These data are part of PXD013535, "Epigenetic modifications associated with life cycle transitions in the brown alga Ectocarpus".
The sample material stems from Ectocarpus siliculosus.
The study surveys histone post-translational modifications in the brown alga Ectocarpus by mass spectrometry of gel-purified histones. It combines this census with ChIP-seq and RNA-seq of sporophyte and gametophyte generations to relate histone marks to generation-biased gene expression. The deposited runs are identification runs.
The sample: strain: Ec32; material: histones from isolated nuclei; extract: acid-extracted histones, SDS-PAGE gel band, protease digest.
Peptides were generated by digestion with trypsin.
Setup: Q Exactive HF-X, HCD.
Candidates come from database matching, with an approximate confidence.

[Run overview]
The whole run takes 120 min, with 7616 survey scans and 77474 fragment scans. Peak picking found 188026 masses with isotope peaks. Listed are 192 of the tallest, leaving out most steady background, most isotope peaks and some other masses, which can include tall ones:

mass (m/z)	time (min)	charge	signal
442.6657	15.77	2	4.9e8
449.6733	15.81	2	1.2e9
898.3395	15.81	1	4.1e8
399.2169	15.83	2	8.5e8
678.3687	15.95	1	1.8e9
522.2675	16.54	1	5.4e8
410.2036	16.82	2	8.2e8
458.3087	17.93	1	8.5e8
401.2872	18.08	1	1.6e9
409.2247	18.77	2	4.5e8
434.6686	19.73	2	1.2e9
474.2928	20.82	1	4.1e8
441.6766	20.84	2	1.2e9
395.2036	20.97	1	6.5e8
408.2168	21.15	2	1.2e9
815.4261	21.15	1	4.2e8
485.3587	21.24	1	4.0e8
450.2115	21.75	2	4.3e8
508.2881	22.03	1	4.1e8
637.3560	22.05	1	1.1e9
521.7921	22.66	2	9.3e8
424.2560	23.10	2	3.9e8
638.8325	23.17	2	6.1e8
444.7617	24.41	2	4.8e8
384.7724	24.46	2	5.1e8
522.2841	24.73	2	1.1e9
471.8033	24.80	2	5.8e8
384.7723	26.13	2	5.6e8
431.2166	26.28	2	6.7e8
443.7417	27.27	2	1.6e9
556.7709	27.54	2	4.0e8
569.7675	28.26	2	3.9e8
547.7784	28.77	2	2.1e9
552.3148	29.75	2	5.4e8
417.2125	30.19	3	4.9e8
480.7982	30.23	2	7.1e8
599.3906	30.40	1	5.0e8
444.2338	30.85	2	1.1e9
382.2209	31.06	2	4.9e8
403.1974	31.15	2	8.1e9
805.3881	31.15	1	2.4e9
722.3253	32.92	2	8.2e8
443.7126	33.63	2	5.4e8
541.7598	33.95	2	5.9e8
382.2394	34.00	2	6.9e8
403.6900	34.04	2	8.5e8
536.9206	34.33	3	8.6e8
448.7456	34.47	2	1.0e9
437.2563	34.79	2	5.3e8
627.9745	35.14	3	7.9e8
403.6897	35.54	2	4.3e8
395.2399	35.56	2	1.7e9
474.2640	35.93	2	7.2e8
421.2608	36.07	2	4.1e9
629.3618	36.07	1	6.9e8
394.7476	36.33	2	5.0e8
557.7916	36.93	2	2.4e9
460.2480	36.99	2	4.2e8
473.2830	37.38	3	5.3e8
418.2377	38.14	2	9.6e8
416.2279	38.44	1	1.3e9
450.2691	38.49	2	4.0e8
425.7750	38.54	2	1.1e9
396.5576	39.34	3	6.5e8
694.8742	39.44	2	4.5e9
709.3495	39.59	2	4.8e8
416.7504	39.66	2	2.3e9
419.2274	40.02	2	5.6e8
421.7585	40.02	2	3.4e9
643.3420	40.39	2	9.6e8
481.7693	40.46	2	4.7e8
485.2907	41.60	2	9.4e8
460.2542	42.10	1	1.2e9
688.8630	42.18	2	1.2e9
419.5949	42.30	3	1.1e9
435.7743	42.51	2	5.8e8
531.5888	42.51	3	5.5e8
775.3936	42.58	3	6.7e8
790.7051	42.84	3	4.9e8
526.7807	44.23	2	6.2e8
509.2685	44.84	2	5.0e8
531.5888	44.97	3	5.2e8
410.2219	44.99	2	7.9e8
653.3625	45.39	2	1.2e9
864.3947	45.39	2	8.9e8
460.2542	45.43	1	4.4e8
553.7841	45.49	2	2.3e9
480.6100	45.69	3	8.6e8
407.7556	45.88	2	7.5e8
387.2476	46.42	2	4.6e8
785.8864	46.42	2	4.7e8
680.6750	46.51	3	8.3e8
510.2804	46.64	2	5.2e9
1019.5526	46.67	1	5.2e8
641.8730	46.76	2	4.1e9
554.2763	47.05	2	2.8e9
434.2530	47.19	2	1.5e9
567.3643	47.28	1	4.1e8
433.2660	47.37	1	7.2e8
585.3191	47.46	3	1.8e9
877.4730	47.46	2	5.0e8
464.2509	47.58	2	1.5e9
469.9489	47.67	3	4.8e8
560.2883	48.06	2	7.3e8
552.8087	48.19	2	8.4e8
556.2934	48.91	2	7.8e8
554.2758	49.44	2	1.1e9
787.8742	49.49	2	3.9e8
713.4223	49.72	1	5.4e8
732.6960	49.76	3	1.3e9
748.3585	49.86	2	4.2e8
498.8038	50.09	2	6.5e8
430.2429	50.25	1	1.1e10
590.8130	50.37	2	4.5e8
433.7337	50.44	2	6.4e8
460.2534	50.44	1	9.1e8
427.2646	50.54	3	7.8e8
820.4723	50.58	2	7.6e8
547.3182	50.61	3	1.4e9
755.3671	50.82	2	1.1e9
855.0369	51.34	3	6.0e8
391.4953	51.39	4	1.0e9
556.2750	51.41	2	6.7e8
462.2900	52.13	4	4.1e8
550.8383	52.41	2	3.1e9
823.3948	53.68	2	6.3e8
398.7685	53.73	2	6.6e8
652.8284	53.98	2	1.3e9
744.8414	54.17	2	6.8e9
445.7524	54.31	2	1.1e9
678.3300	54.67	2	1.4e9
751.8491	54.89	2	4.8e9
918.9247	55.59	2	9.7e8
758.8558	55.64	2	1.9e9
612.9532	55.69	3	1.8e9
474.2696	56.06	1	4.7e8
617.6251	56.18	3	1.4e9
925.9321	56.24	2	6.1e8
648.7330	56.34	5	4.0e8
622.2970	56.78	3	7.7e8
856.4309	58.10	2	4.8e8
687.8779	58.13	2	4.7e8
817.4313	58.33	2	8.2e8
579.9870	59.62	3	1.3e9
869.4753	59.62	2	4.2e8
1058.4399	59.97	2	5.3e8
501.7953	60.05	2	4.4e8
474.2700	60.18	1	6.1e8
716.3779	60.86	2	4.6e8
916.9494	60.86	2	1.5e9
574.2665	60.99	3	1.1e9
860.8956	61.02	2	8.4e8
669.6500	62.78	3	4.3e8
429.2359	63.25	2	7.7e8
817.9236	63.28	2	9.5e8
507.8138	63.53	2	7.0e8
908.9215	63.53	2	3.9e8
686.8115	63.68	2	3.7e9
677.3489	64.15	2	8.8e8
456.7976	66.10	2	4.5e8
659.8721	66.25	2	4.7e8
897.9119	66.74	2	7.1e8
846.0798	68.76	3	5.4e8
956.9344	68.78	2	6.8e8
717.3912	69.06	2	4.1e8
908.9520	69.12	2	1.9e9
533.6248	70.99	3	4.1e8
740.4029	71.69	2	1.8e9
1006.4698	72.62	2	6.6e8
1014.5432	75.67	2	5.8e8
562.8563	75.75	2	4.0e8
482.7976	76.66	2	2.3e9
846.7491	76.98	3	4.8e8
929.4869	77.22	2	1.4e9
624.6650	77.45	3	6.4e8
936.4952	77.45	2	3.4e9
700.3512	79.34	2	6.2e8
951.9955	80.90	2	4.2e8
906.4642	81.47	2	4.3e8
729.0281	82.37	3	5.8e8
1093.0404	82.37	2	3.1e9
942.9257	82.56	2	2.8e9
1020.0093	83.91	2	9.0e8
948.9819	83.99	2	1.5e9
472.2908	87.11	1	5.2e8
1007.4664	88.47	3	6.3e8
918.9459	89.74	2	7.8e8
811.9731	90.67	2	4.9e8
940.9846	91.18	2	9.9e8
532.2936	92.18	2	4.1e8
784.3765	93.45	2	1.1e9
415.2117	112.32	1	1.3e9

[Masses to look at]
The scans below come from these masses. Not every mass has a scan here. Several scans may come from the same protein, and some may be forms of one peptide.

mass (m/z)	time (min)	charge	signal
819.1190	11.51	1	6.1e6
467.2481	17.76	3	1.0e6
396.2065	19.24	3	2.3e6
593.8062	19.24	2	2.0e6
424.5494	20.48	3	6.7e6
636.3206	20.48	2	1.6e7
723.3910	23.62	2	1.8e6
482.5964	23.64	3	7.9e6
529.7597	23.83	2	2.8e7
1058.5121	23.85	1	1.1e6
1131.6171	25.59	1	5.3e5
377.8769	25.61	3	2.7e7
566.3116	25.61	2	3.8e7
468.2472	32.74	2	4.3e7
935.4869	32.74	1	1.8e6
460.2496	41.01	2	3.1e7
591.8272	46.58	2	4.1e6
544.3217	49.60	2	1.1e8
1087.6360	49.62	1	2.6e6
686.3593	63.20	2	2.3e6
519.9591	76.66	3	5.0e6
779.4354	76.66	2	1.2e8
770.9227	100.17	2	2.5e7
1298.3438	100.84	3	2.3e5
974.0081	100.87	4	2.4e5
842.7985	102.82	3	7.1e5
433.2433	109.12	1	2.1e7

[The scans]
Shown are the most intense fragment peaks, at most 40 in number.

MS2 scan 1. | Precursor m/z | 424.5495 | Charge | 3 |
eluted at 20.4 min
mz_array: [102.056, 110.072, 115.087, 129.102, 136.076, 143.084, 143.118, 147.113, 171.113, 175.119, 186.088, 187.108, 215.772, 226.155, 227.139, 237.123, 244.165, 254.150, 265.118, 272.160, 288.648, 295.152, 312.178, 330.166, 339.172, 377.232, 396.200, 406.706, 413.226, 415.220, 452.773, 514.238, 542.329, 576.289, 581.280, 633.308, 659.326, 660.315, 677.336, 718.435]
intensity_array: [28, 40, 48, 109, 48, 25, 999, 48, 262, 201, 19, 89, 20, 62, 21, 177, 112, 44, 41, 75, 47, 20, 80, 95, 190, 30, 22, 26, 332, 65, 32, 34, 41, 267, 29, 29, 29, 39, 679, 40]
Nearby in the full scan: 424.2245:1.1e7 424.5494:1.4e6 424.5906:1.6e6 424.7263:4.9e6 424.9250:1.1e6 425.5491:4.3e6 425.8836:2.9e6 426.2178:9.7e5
Call: GREGGGSEGQIPK, 0.90
Assignments: 244.17: y(2); 129.10: y(1)-18; 226.16: y(2)-18; 147.11: y(1); 542.33: y(5); 514.24: b(6); 102.06: imm. E; 227.14: y(2)-17

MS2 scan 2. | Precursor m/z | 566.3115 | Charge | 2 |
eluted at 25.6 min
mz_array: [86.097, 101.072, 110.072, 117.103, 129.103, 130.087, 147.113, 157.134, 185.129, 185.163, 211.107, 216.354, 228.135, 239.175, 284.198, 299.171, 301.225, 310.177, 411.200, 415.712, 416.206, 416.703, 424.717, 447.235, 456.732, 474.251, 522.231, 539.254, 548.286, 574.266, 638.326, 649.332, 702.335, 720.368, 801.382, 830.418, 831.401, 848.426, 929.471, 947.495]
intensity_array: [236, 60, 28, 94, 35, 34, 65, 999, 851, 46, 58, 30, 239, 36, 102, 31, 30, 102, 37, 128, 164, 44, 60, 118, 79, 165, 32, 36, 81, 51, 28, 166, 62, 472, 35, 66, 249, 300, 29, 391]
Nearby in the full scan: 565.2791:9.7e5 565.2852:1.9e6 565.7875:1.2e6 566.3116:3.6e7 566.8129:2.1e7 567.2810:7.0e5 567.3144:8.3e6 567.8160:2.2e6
Call: AIVQATTHYK, 0.99
Assignments: 157.13: a(2); 185.13: b(2); 720.37: y(6); 947.50: y(8); 848.43: y(7); 831.40: y(7)-17; 228.14: int(VQ); 86.10: imm. L/I; 649.33: y(5); 474.25: y(8)^2+; 416.21: y(7)-17^2+; 415.71: y(7)-18^2+; 447.24: y(3); 310.18: y(2); 284.20: b(3); 548.29: y(4); 830.42: y(7)-18; 147.11: y(1); 101.07: imm. Q; 424.72: y(7)^2+; 411.20: int(ATTH); 129.10: y(1)-18; 130.09: y(1)-17; 299.17: int(VQA); 110.07: imm. H

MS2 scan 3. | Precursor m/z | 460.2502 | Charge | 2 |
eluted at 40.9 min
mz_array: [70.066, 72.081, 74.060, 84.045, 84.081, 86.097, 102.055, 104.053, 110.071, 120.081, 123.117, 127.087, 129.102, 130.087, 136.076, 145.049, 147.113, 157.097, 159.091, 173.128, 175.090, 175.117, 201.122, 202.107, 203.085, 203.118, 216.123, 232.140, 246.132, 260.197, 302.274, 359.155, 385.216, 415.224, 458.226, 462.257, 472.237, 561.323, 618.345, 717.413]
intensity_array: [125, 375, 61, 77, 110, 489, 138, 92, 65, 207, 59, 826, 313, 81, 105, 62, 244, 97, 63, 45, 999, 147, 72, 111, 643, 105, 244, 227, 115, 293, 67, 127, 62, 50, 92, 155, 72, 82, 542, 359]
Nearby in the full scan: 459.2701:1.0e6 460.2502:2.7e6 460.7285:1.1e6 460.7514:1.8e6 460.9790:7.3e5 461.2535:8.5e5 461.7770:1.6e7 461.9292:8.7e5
Call: AMVGVSDIK, 0.99
Assignments: 175.09: a(2); 203.09: b(2); 618.35: y(6); 86.10: imm. L/I; 72.08: imm. V; 717.41: y(7); 129.10: y(1)-18; 260.20: y(2); 147.11: y(1); 462.26: y(4); 359.16: int(GVSD); 84.08: imm. K-17; 157.10: int(VG); 104.05: imm. M; 561.32: y(5); 130.09: y(1)-17

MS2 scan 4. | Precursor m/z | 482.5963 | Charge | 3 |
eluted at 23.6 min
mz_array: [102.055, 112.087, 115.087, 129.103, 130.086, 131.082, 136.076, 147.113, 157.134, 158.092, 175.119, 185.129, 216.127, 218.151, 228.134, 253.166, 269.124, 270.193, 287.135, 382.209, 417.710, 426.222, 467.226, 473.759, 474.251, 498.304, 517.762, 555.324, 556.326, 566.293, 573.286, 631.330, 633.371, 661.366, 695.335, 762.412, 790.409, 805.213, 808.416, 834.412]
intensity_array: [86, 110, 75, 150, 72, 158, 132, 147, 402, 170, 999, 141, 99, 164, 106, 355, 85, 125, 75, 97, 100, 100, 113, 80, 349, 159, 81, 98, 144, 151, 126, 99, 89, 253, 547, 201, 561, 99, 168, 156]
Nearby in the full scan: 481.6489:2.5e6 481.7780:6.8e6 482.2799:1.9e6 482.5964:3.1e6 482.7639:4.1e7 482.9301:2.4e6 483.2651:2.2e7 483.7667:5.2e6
Against scan 2, the neutral mass is about 314.16 Da heavier. Shared peaks include scan 2's b(2) and y(1). Shifted by that mass, divided by the ion's charge: that scan's y(8)^2+ to 631.33 (y(11)^2+ here).
Call: AIVQATTHYKDAK, 0.90
Assignments: 157.13: a(2); 218.15: y(2); 129.10: y(1)-18; 147.11: y(1); 185.13: b(2); 136.08: imm. Y; 573.29: y(10)-17^2+; 631.33: y(11)^2+; 517.76: y(9)^2+; 130.09: y(1)-17

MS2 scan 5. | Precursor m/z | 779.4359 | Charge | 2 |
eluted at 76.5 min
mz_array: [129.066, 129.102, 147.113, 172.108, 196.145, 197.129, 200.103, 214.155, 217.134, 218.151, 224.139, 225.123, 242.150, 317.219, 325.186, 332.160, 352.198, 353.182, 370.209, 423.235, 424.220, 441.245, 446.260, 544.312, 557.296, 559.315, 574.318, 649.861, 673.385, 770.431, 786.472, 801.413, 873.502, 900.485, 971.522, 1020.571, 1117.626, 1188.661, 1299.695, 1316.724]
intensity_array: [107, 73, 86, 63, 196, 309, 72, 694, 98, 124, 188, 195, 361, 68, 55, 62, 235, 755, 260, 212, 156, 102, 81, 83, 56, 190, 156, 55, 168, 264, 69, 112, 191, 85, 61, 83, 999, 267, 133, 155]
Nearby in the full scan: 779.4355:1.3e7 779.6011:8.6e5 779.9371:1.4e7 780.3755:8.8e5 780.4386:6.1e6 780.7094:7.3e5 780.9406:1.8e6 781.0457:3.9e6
Call: QIQAPFSLVQEVAK, 0.99
Assignments: 1117.63: y(10); 353.18: b(3)-17; 214.16: a(2); 242.15: b(2); 1188.66: y(11); 770.43: precursor-18^2+; 370.21: b(3); 352.20: b(3)-18; 423.24: b(4)-18; 225.12: b(2)-17; 873.50: y(8); 559.32: y(10)^2+; 224.14: b(2)-18; 673.39: y(6); 424.22: b(4)-17; 574.32: y(5); 1316.72: y(12); 1299.70: y(12)-17; 218.15: y(2); 441.25: b(4); 147.11: y(1); 1020.57: y(9); 544.31: int(PFSLV); 446.26: y(4); 129.10: y(1)-18; 200.10: int(QA); 786.47: y(7); 317.22: y(3); 172.11: int(QA-28); 332.16: int(PFS); 557.30: y(5)-17; 649.86: y(12)-18^2+

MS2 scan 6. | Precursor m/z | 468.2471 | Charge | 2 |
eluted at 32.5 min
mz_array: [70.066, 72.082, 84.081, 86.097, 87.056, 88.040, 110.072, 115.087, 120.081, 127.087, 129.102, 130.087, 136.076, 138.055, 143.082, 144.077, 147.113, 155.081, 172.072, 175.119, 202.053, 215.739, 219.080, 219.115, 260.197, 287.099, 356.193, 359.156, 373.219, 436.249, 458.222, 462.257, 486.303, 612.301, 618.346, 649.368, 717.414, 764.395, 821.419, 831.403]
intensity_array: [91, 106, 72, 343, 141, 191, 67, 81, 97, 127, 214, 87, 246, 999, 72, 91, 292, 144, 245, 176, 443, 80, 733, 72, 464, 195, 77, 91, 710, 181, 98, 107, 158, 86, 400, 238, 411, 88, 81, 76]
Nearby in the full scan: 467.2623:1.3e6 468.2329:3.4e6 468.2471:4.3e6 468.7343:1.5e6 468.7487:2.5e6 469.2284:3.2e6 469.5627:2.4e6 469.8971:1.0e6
Against scan 3, this peptide measures about 15.99 Da heavier. Shared peaks include that scan's y(1), y(2), y(4), y(6) and y(7). Moved by the same mass: that scan's b(2) to 219.08.
Call: AM[Oxidation]VGVSDIK, 0.99
Assignments: 219.08: b(2); 260.20: y(2); 717.41: y(7); 618.35: y(6); 86.10: imm. L/I; 147.11: y(1); 129.10: y(1)-18; 88.04: imm. D; 436.25: precursor-64^2+; 155.08: b(2)-64; 462.26: y(4); 72.08: imm. V; 359.16: int(GVSD); 130.09: y(1)-17; 612.30: b(7)-64; 84.08: imm. K-17
Probable co-eluting peptide: NGDYIPTR, 2+, precursor 468.23. Ions: 172.07: b(2); 175.12: y(1); 287.10: b(3); 373.22: y(3); 486.30: y(4); 649.37: y(5); 764.40: y(6); 821.42: y(7)

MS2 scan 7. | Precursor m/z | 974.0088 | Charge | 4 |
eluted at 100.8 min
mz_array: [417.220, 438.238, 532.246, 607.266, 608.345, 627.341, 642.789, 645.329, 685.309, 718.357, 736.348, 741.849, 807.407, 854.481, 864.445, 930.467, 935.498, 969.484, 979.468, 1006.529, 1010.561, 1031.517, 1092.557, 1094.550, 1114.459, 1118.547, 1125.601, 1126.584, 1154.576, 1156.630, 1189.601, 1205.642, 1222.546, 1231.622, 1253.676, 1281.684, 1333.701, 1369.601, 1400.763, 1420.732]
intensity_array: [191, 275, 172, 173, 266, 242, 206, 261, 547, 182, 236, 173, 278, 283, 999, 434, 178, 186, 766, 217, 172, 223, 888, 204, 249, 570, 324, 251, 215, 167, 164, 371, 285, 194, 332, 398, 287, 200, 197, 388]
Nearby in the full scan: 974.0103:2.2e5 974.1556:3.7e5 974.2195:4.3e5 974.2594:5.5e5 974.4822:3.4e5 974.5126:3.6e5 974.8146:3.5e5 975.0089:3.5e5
Call: NGRLPVVNFAAGGIATPADAALM[Oxidation]M[Oxidation]QLGVDGVFVGSGIFK, 0.60
Assignments: 1281.68: y(13); 1253.68: b(13); 1125.60: y(11); 854.48: y(8); 608.35: y(6); 627.34: b(13)^2+; 1010.56: y(10)

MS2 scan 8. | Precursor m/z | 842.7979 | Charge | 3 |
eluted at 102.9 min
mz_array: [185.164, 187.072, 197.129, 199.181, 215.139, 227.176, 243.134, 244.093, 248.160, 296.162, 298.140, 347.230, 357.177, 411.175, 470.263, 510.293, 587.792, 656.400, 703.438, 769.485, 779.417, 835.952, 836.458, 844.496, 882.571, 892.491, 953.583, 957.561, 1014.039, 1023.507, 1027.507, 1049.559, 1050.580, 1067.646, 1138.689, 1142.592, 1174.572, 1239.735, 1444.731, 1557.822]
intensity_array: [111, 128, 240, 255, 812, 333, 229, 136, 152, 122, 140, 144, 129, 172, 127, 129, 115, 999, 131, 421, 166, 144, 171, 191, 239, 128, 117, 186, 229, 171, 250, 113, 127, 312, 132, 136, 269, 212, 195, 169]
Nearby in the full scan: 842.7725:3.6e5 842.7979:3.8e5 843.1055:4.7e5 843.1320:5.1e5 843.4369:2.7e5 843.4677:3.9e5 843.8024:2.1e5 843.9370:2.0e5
Call: ILLDQGSADNFLTAGQLIPEALVK, 0.90
Assignments: 656.40: y(6); 769.49: y(7); 227.18: b(2); 1067.65: y(10); 1174.57: b(11); 199.18: a(2); 1027.51: b(10); 882.57: y(8); 1239.74: y(12); 298.14: int(PEA); 1138.69: y(11); 510.29: int(PEALV); 357.18: int(LDQ); 470.26: int(LLDQ)

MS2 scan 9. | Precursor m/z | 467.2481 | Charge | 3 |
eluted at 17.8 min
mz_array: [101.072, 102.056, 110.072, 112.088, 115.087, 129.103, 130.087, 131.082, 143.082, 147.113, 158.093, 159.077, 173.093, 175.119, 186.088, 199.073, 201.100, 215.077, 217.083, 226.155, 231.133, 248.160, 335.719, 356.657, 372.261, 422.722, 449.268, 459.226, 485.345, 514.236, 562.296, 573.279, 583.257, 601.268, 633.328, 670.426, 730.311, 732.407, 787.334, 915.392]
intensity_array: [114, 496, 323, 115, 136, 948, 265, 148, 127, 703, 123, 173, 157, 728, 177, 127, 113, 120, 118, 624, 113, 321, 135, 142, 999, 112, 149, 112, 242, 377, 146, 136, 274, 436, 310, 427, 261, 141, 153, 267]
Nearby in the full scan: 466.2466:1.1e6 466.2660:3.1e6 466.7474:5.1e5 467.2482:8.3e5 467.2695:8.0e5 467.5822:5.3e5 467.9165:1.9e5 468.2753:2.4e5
Relative to scan 1, the neutral mass is about 128.10 Da heavier. Recurring here: scan 1's b(6) and y(1). Shifted by that mass: scan 1's y(2) to 372.26 (y(3) here), y(5) to 670.43 (y(6) here).
Call: GREGGGSEGQIPKK, 0.99
Assignments: 372.26: y(3); 129.10: y(1)-18; 147.11: y(1); 226.16: int(PK); 102.06: imm. E; 601.27: b(7); 670.43: y(6); 514.24: b(6); 583.26: b(7)-18; 915.39: b(10); 130.09: y(1)-17; 730.31: b(8); 485.35: y(4); 186.09: int(GQ); 787.33: b(9); 356.66: b(8)-18^2+; 573.28: a(7); 335.72: y(6)^2+; 199.07: int(SE-18); 158.09: int(GQ-28); 217.08: int(SE); 112.09: imm. R-17; 101.07: imm. Q

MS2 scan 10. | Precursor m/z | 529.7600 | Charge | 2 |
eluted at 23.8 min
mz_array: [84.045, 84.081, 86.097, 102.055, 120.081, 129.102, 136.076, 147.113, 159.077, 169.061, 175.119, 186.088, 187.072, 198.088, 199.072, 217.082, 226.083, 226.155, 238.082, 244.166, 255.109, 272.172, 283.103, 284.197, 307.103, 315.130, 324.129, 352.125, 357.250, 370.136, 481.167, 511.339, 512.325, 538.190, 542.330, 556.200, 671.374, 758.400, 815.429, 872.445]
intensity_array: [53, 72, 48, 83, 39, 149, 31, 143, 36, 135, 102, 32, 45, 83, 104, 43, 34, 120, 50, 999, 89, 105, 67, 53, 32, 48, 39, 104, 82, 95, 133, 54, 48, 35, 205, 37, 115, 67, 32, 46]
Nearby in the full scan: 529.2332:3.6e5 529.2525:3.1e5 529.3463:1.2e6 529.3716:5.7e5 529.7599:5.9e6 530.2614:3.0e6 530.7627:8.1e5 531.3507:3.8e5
Relative to scan 1, the neutral mass is about 213.12 Da lighter. Shared peaks include scan 1's y(1), y(2) and y(5).
Call: EGGGSEGQIPK, 0.99
Assignments: 244.17: y(2); 542.33: y(5); 129.10: y(1)-18; 147.11: y(1); 169.06: b(2)-18; 226.16: y(2)-18; 671.37: y(6); 199.07: int(SE-18); 370.14: b(5)-18; 102.06: a(1); 357.25: y(3); 84.08: imm. K-17; 283.10: b(4)-18; 758.40: y(7); 84.05: imm. E-18; 315.13: int(EGQ); 86.10: imm. L/I; 872.45: y(9); 187.07: b(2); 217.08: int(SE); 556.20: b(7)-18; 159.08: a(2); 226.08: b(3)-18; 186.09: int(GQ); 815.43: y(8)

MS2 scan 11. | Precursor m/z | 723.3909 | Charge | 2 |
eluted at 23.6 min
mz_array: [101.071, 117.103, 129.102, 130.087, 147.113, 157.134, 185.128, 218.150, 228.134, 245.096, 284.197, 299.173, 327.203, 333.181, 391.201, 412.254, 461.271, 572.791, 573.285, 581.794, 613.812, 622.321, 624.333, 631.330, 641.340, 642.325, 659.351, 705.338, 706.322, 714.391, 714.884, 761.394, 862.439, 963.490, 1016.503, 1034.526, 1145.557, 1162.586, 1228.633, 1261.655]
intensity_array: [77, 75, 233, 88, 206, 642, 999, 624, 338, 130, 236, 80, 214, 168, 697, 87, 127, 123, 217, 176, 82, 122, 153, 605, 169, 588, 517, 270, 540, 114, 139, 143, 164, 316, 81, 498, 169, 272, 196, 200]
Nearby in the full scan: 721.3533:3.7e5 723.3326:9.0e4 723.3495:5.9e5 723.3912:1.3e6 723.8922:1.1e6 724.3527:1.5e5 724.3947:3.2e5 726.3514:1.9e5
Same neutral mass as scan 4, at another charge and at about the same time. Shared peaks include scan 4's b(2), y(1), y(2) and y(11)^2+.
Call: AIVQATTHYKDAK, 0.99
Assignments: 185.13: b(2); 157.13: a(2); 218.15: y(2); 631.33: y(11)^2+; 1034.53: y(9); 228.13: int(VQ); 963.49: y(8); 1162.59: y(10); 284.20: b(3); 129.10: y(1)-18; 573.29: y(10)-17^2+; 147.11: y(1); 1261.66: y(11); 1228.63: b(11); 581.79: y(10)^2+; 1145.56: y(10)-17; 333.18: y(3); 862.44: y(7); 624.33: y(5); 761.39: y(6); 714.88: precursor-17^2+; 461.27: y(4); 572.79: y(10)-18^2+; 622.32: y(11)-18^2+; 714.39: precursor-18^2+; 130.09: y(1)-17; 412.25: b(4); 299.17: int(VQA); 101.07: imm. Q

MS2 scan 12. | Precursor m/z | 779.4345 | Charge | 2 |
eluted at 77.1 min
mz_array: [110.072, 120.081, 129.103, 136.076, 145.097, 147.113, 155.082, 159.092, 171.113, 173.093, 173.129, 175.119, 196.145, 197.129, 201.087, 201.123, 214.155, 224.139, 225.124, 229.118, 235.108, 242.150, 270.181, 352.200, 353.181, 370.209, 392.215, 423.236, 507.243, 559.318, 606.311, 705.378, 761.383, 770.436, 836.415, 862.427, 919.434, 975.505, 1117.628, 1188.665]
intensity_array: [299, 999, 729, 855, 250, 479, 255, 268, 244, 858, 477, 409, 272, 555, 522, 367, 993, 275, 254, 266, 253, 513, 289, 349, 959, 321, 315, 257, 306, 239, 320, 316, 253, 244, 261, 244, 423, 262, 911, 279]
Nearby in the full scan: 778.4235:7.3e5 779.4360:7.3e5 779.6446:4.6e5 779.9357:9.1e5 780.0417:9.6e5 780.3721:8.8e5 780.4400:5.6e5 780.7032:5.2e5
Same precursor as scan 5. Shared peaks include that scan's b(2), b(3), y(1), y(10), y(10)^2+ and y(11).
Call: QIQAPFSLVQEVAK, 0.90
Assignments: 120.08: imm. F; 214.16: a(2); 353.18: b(3)-17; 1117.63: y(10); 129.10: y(1)-18; 242.15: b(2); 147.11: y(1); 201.12: y(2)-17; 352.20: b(3)-18; 370.21: b(3); 1188.67: y(11); 224.14: b(2)-18; 229.12: int(EV); 423.24: b(4)-18; 225.12: b(2)-17; 235.11: int(FS); 770.44: precursor-18^2+; 171.11: int(VA); 559.32: y(10)^2+

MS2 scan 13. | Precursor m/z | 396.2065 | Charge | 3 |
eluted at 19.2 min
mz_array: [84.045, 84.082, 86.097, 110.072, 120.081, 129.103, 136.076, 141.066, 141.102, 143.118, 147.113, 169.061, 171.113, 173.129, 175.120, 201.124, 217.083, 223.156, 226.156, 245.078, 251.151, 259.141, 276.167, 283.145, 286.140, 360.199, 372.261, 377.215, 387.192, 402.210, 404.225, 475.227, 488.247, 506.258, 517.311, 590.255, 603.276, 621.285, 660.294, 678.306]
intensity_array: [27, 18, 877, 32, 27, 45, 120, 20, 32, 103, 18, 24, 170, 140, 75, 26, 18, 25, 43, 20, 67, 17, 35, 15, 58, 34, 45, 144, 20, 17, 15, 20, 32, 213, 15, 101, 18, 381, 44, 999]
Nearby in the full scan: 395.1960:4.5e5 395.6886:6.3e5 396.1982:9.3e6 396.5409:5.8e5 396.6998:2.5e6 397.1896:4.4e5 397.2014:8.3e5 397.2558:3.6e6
Call: EGGGSEGQIPKK, 0.60
Assignments: 86.10: imm. L/I; 129.10: y(1)-18; 372.26: y(3); 84.05: imm. E-18; 169.06: b(2)-18; 147.11: y(1); 84.08: imm. K-17
Probable co-eluting peptide: LGDETTR, 2+, precursor 396.20. Ions: 171.11: b(2); 175.12: y(1); 276.17: y(2); 286.14: b(3); 377.22: y(3); 506.26: y(4); 621.29: y(5); 678.31: y(6)

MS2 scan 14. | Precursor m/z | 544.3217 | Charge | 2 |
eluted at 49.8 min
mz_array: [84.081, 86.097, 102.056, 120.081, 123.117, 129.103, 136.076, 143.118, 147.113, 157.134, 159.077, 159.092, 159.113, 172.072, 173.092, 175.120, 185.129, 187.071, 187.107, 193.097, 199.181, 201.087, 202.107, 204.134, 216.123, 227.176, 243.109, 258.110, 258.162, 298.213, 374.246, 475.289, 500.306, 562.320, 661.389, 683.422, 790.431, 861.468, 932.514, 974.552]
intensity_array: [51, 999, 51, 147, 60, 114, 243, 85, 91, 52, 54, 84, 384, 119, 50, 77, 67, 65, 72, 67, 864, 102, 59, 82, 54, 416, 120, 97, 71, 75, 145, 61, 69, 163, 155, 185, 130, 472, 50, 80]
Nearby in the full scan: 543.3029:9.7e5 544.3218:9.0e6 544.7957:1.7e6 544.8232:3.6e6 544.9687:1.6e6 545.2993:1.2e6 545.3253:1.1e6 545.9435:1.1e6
Call: ILAEVSTGLGK, 0.99
Assignments: 86.10: imm. L/I; 199.18: a(2); 861.47: y(9); 227.18: b(2); 562.32: y(6); 661.39: y(7); 790.43: y(8); 129.10: y(1)-18; 201.09: int(AE); 147.11: y(1); 204.13: y(2); 974.55: y(10); 298.21: b(3); 187.11: y(2)-17; 185.13: int(LA); 475.29: y(5); 159.08: int(TG); 157.13: int(LA-28); 102.06: imm. E; 84.08: imm. K-17; 173.09: int(AE-28)

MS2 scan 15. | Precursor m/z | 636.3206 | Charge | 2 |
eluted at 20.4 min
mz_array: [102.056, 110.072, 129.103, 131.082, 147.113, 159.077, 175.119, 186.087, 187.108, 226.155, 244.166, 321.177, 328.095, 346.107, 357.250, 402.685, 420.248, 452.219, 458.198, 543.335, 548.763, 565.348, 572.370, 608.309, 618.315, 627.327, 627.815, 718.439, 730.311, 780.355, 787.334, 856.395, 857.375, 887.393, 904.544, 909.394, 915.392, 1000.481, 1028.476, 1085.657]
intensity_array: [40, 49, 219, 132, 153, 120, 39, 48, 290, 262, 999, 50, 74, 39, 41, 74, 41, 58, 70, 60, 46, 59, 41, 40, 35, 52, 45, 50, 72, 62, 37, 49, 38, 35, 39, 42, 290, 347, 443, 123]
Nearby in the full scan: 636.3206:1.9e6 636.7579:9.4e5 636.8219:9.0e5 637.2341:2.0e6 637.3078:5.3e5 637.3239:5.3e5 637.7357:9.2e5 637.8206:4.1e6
Compared with scan 9, this peptide measures about 128.10 Da lighter. Shared peaks include scan 9's b(8), b(9), b(10) and y(1). Shifted by that mass: scan 9's y(3) to 244.17 (y(2) here), y(4) to 357.25 (y(3) here).
Call: GREGGGSEGQIPK, 0.90
Assignments: 244.17: y(2); 1028.48: b(11); 1000.48: a(11); 915.39: b(10); 226.16: y(2)-18; 129.10: y(1)-18; 147.11: y(1); 730.31: b(8); 458.20: b(10)^2+; 186.09: int(GQ); 357.25: y(3); 102.06: imm. E; 787.33: b(9); 887.39: a(10)
Probable co-eluting peptide: ESM[Oxidation]EGDGVTM[Oxidation]GK, 2+, precursor 636.76. Ions: 452.22: y(4); 608.31: y(6); 780.36: y(8); 909.39: y(9)

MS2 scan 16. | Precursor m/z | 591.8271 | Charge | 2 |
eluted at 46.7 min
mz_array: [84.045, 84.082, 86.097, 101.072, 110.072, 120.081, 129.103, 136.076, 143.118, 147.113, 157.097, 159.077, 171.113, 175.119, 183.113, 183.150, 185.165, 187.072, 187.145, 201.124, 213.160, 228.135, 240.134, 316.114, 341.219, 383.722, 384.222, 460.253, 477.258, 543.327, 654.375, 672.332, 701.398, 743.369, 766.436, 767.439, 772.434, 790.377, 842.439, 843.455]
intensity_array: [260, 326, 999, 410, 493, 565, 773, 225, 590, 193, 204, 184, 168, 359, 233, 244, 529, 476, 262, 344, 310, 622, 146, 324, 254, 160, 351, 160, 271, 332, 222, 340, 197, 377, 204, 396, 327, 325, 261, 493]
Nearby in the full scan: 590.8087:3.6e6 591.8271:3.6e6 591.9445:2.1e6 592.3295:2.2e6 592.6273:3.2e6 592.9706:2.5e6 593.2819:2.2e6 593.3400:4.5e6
Call: GVALVAPDTSPR, 0.99
Assignments: 86.10: imm. L/I; 129.10: a(2); 228.14: b(3); 743.37: y(7); 175.12: y(1); 672.33: y(6); 842.44: y(8); 341.22: b(4); 157.10: b(2); 460.25: y(4)
Probable co-eluting peptide: KM[Oxidation]LGETNPLASAPGTIR, 3+, precursor 591.32. Ions: 543.33: y(5); 701.40: y(7); 772.43: y(8); 790.38: b(7)

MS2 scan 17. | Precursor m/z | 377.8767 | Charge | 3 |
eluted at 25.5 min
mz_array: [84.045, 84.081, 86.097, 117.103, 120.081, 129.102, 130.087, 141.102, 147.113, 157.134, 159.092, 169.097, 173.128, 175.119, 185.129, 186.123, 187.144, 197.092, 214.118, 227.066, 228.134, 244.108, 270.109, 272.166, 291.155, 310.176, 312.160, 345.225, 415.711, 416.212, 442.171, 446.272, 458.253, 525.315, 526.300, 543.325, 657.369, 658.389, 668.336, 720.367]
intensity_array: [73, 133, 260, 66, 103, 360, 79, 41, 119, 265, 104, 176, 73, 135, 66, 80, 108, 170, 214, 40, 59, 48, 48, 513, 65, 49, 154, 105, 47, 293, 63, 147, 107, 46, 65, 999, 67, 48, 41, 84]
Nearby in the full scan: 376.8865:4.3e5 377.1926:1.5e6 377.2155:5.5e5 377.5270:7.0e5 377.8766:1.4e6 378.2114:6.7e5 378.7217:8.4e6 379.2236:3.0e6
Same neutral mass as scan 2, at another charge and at about the same time. Recurring here: that scan's b(2), y(1), y(2) and y(6).
Call: AIVQATTHYK, 0.90
Assignments: 129.10: y(1)-18; 157.13: a(2); 86.10: imm. L/I; 84.08: imm. K-17; 147.11: y(1); 720.37: y(6); 130.09: y(1)-17; 84.05: imm. Q-17; 185.13: b(2); 310.18: y(2); 415.71: y(7)-18^2+

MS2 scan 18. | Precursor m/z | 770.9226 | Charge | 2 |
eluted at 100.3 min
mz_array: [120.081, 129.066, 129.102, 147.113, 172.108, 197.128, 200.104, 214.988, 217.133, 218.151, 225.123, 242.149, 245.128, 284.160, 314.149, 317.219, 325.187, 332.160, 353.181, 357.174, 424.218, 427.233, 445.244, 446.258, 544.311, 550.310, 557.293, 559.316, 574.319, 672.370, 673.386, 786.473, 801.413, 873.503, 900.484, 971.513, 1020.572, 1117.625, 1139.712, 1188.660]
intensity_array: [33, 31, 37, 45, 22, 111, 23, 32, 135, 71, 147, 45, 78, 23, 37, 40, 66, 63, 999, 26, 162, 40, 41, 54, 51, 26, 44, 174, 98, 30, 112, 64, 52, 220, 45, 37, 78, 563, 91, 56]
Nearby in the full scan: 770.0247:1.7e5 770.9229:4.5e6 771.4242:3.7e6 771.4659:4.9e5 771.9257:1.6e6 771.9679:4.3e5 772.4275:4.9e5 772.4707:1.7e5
Against scan 12, this peptide measures about 17.02 Da lighter. Shared peaks include that scan's y(1), y(10), y(10)^2+ and y(11). Moved by the same mass: scan 12's b(2) to 225.12, b(3) to 353.18.
Call: [Gln->pyro-Glu]-QIQAPFSLVQEVAK, 0.99
Assignments: 353.18: b(3); 1117.63: y(10); 873.50: y(8); 559.32: y(10)^2+; 424.22: b(4); 225.12: b(2); 217.13: int(PF-28); 673.39: y(6); 197.13: a(2); 574.32: y(5); 245.13: int(PF); 1020.57: y(9); 218.15: y(2); 325.19: a(3); 786.47: y(7); 332.16: int(PFS); 1188.66: y(11); 446.26: y(4); 544.31: int(PFSLV); 147.11: y(1); 242.15: int(IQ); 557.29: y(5)-17; 445.24: int(PFSL); 317.22: y(3); 129.10: y(1)-18; 314.15: int(PFS-18); 120.08: imm. F; 672.37: int(PFSLVQ); 550.31: y(10)-18^2+; 357.17: int(VQE); 200.10: int(QA); 172.11: int(QA-28)

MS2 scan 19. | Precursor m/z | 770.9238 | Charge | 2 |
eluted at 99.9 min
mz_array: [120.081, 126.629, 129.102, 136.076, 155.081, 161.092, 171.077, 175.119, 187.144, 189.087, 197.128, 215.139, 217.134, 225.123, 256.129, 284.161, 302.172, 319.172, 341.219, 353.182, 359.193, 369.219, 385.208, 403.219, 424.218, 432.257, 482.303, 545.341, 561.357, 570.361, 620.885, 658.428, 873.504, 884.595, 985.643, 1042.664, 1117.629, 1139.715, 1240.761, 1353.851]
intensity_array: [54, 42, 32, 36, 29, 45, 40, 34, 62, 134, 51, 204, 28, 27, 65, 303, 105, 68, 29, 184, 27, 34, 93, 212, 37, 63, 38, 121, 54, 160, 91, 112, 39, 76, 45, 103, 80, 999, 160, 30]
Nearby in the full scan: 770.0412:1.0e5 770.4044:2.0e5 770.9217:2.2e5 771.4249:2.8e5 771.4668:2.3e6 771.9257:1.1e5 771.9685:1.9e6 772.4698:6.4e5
The same precursor as scan 18 and at about the same time. Recurring here: scan 18's b(2), b(3), b(4), y(8) and y(10).
Call: [Gln->pyro-Glu]-QIQAPFSLVQEVAK, 0.90
Assignments: 353.18: b(3); 1117.63: y(10); 120.08: imm. F; 197.13: a(2); 873.50: y(8); 424.22: b(4); 129.10: y(1)-18; 225.12: b(2)
Probable co-eluting peptide: STITPGTILILLSGR, 2+, precursor 771.47. Ions: 175.12: y(1); 189.09: b(2); 302.17: b(3); 319.17: y(3); 403.22: b(4); 432.26: y(4); 545.34: y(5); 658.43: y(6); 884.60: y(8); 985.64: y(9); 1042.66: y(10); 1139.72: y(11); 1240.76: y(12); 1353.85: y(13)

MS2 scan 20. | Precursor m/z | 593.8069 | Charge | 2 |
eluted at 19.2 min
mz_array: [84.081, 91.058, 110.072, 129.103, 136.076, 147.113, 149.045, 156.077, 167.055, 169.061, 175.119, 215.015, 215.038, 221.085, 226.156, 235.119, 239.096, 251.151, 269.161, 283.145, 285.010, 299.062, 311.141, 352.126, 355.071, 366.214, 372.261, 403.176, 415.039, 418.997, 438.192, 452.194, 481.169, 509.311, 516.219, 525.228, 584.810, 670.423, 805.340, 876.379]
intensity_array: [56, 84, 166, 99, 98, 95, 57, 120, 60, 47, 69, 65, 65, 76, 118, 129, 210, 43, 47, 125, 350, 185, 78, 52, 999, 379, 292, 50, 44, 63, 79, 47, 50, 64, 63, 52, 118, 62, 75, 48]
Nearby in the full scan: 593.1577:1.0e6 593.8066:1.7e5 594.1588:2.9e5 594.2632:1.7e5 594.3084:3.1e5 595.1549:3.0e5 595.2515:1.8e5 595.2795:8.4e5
Relative to scan 10, the neutral mass is about 128.09 Da heavier. The peaks in common include scan 10's y(1). Moved by the same mass: scan 10's y(2) to 372.26 (y(3) here), y(5) to 670.42 (y(6) here).
Call: EGGGSEGQIPKK, 0.90
Assignments: 372.26: y(3); 584.81: precursor-18^2+; 129.10: y(1)-18; 147.11: y(1); 670.42: y(6); 84.08: imm. K-17; 169.06: b(2)-18

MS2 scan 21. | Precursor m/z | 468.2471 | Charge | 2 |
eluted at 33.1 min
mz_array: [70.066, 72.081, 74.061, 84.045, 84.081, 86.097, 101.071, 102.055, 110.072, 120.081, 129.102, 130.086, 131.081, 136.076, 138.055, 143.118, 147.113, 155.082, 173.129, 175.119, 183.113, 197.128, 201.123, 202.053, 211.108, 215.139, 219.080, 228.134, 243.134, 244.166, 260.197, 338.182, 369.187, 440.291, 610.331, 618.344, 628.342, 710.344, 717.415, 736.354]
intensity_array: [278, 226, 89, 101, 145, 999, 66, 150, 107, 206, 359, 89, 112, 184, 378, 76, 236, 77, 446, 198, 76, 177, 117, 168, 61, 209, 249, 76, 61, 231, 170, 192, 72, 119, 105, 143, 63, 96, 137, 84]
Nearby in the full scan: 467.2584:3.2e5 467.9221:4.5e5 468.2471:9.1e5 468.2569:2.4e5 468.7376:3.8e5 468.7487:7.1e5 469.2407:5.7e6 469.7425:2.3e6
Same precursor as scan 6. Shared peaks include that scan's b(2), y(1), y(2), y(6) and y(7).
Call: AM[Oxidation]VGVSDIK, 0.99
Assignments: 86.10: imm. L/I; 129.10: y(1)-18; 219.08: b(2); 147.11: y(1); 72.08: imm. V; 260.20: y(2); 84.08: imm. K-17; 618.34: y(6); 717.42: y(7); 130.09: y(1)-17; 155.08: b(2)-64

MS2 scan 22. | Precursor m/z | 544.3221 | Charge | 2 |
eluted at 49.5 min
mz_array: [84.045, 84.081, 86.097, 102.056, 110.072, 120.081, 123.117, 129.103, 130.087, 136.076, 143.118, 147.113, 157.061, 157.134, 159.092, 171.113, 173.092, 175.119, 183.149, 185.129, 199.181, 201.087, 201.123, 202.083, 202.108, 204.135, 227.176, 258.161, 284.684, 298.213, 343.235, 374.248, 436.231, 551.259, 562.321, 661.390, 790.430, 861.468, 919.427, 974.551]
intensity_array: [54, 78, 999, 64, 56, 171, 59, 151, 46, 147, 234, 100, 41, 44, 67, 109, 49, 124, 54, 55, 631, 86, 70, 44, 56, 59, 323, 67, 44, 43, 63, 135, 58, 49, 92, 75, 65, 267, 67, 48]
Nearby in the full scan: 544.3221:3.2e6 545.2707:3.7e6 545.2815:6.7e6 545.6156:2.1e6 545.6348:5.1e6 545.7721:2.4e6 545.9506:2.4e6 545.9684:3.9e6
Same precursor as scan 14 and at about the same time. Recurring here: that scan's b(3), y(1), y(2), y(6), y(7), y(8), y(9) and y(10).
Call: ILAEVSTGLGK, 0.99
Assignments: 86.10: imm. L/I; 199.18: a(2); 227.18: b(2); 861.47: y(9); 143.12: int(GL-28); 129.10: y(1)-18; 171.11: int(GL); 147.11: y(1); 562.32: y(6); 201.09: int(AE); 84.08: imm. K-17; 661.39: y(7); 790.43: y(8); 102.06: imm. E; 204.14: y(2); 185.13: int(LA); 84.05: imm. E-18; 173.09: int(AE-28); 974.55: y(10); 130.09: y(1)-17; 157.13: int(LA-28); 298.21: b(3)

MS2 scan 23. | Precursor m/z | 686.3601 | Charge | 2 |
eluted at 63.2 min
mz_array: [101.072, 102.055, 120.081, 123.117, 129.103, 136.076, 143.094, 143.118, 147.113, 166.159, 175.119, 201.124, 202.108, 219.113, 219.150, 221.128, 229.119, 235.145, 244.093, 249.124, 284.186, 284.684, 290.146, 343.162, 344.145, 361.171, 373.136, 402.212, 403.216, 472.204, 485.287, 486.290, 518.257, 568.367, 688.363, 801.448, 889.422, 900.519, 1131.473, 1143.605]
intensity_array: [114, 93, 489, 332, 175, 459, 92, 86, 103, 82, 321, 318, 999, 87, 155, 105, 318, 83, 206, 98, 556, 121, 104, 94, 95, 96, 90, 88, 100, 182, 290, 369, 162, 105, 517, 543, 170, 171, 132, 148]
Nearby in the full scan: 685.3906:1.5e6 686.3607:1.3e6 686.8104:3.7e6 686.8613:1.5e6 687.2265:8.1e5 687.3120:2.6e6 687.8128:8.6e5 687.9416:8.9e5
Call: VEDQVLGIVEDR, 0.99
Assignments: 801.45: y(7); 688.36: y(6); 175.12: y(1); 201.12: a(2); 229.12: b(2); 472.20: b(4); 900.52: y(8); 518.26: y(4); 1143.61: y(10); 101.07: imm. Q; 290.15: y(2); 344.15: b(3); 343.16: int(DQV); 102.06: imm. E; 373.14: int(EDQ)

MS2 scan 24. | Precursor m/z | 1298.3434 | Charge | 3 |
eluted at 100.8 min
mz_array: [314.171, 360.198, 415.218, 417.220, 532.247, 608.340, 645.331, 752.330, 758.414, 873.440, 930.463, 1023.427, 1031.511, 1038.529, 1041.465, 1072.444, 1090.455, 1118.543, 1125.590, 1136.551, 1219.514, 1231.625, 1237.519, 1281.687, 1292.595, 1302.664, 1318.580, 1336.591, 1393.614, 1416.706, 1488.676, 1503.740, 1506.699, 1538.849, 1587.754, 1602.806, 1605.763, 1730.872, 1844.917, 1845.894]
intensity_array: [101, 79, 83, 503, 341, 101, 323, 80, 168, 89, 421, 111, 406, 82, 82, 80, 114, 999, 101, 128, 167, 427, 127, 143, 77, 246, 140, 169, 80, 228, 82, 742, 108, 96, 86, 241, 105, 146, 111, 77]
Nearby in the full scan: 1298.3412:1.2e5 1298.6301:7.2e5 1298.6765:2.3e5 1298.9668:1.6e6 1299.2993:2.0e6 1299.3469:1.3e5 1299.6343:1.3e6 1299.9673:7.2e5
Call: NGRLPVVNFAAGGIATPADAALM[Oxidation]M[Oxidation]QLGVDGVFVGSGIFK, 0.60
Assignments: 1281.69: y(13); 1125.59: y(11); 608.34: y(6); 1538.85: b(16)

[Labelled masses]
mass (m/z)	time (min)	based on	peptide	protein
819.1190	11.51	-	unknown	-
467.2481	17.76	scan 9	GREGGGSEGQIPKK	pyridoxal 5'-phosphate synthase (glutamine hydrolyzing) (D7FP46)
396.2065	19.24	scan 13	EGGGSEGQIPKK (uncertain)	pyridoxal 5'-phosphate synthase (glutamine hydrolyzing) (D7FP46), if the peptide is right
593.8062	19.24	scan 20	EGGGSEGQIPKK	pyridoxal 5'-phosphate synthase (glutamine hydrolyzing) (D7FP46)
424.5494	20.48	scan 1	GREGGGSEGQIPK	pyridoxal 5'-phosphate synthase (glutamine hydrolyzing) (D7FP46)
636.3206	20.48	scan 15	GREGGGSEGQIPK	pyridoxal 5'-phosphate synthase (glutamine hydrolyzing) (D7FP46)
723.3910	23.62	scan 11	AIVQATTHYKDAK	pyridoxal 5'-phosphate synthase (glutamine hydrolyzing) (D7FP46)
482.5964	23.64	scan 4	AIVQATTHYKDAK	pyridoxal 5'-phosphate synthase (glutamine hydrolyzing) (D7FP46)
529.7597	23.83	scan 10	EGGGSEGQIPK	pyridoxal 5'-phosphate synthase (glutamine hydrolyzing) (D7FP46)
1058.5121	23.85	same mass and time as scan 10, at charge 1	EGGGSEGQIPK	pyridoxal 5'-phosphate synthase (glutamine hydrolyzing) (D7FP46)
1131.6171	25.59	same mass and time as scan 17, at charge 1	AIVQATTHYK	pyridoxal 5'-phosphate synthase (glutamine hydrolyzing) (D7FP46)
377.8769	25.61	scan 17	AIVQATTHYK	pyridoxal 5'-phosphate synthase (glutamine hydrolyzing) (D7FP46)
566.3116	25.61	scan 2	AIVQATTHYK	pyridoxal 5'-phosphate synthase (glutamine hydrolyzing) (D7FP46)
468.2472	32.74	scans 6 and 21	AM[Oxidation]VGVSDIK	pyridoxal 5'-phosphate synthase (glutamine hydrolyzing) (D7FP46)
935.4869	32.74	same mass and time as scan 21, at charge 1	AM[Oxidation]VGVSDIK	pyridoxal 5'-phosphate synthase (glutamine hydrolyzing) (D7FP46)
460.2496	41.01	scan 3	AMVGVSDIK	pyridoxal 5'-phosphate synthase (glutamine hydrolyzing) (D7FP46)
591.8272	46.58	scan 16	GVALVAPDTSPR	S-formylglutathione hydrolase (D7FI83)
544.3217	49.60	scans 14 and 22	ILAEVSTGLGK	pyridoxal 5'-phosphate synthase (glutamine hydrolyzing) (D7FP46)
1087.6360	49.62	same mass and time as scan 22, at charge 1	ILAEVSTGLGK	pyridoxal 5'-phosphate synthase (glutamine hydrolyzing) (D7FP46)
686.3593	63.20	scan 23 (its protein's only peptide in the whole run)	VEDQVLGIVEDR	RNA binding protein (D8LG41) (rests on one peptide)
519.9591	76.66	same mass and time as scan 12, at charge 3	QIQAPFSLVQEVAK	pyridoxal 5'-phosphate synthase (glutamine hydrolyzing) (D7FP46)
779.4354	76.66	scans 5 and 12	QIQAPFSLVQEVAK	pyridoxal 5'-phosphate synthase (glutamine hydrolyzing) (D7FP46)
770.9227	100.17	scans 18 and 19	[Gln->pyro-Glu]-QIQAPFSLVQEVAK	pyridoxal 5'-phosphate synthase (glutamine hydrolyzing) (D7FP46)
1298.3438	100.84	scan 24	NGRLPVVNFAAGGIATPADAALM[Oxidation]M[Oxidation]QLGVDGVFVGSGIFK (uncertain)	pyridoxal 5'-phosphate synthase (glutamine hydrolyzing) (D7FP46), if the peptide is right
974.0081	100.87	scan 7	NGRLPVVNFAAGGIATPADAALM[Oxidation]M[Oxidation]QLGVDGVFVGSGIFK (uncertain)	pyridoxal 5'-phosphate synthase (glutamine hydrolyzing) (D7FP46), if the peptide is right
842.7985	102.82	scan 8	ILLDQGSADNFLTAGQLIPEALVK	S-formylglutathione hydrolase (D7FI83)
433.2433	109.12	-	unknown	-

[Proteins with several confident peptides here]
- Scans 1, 2, 3, 4, 5, 6, 9, 10, 11, 12, 14, 15, 17, 18, 19, 20, 21 and 22: 9 peptides of pyridoxal 5'-phosphate synthase (glutamine hydrolyzing) (Esi_0185_0038, D7FP46). These scans cover residues 182-195, 244-276 and 284-297 of its 315 residues. Scans 7, 13 and 24 may belong here too.
- Scans 8 and 16: 2 peptides of S-formylglutathione hydrolase (Esi_0118_0048, D7FI83). These scans cover residues 84-95 and 230-253 of its 294 residues.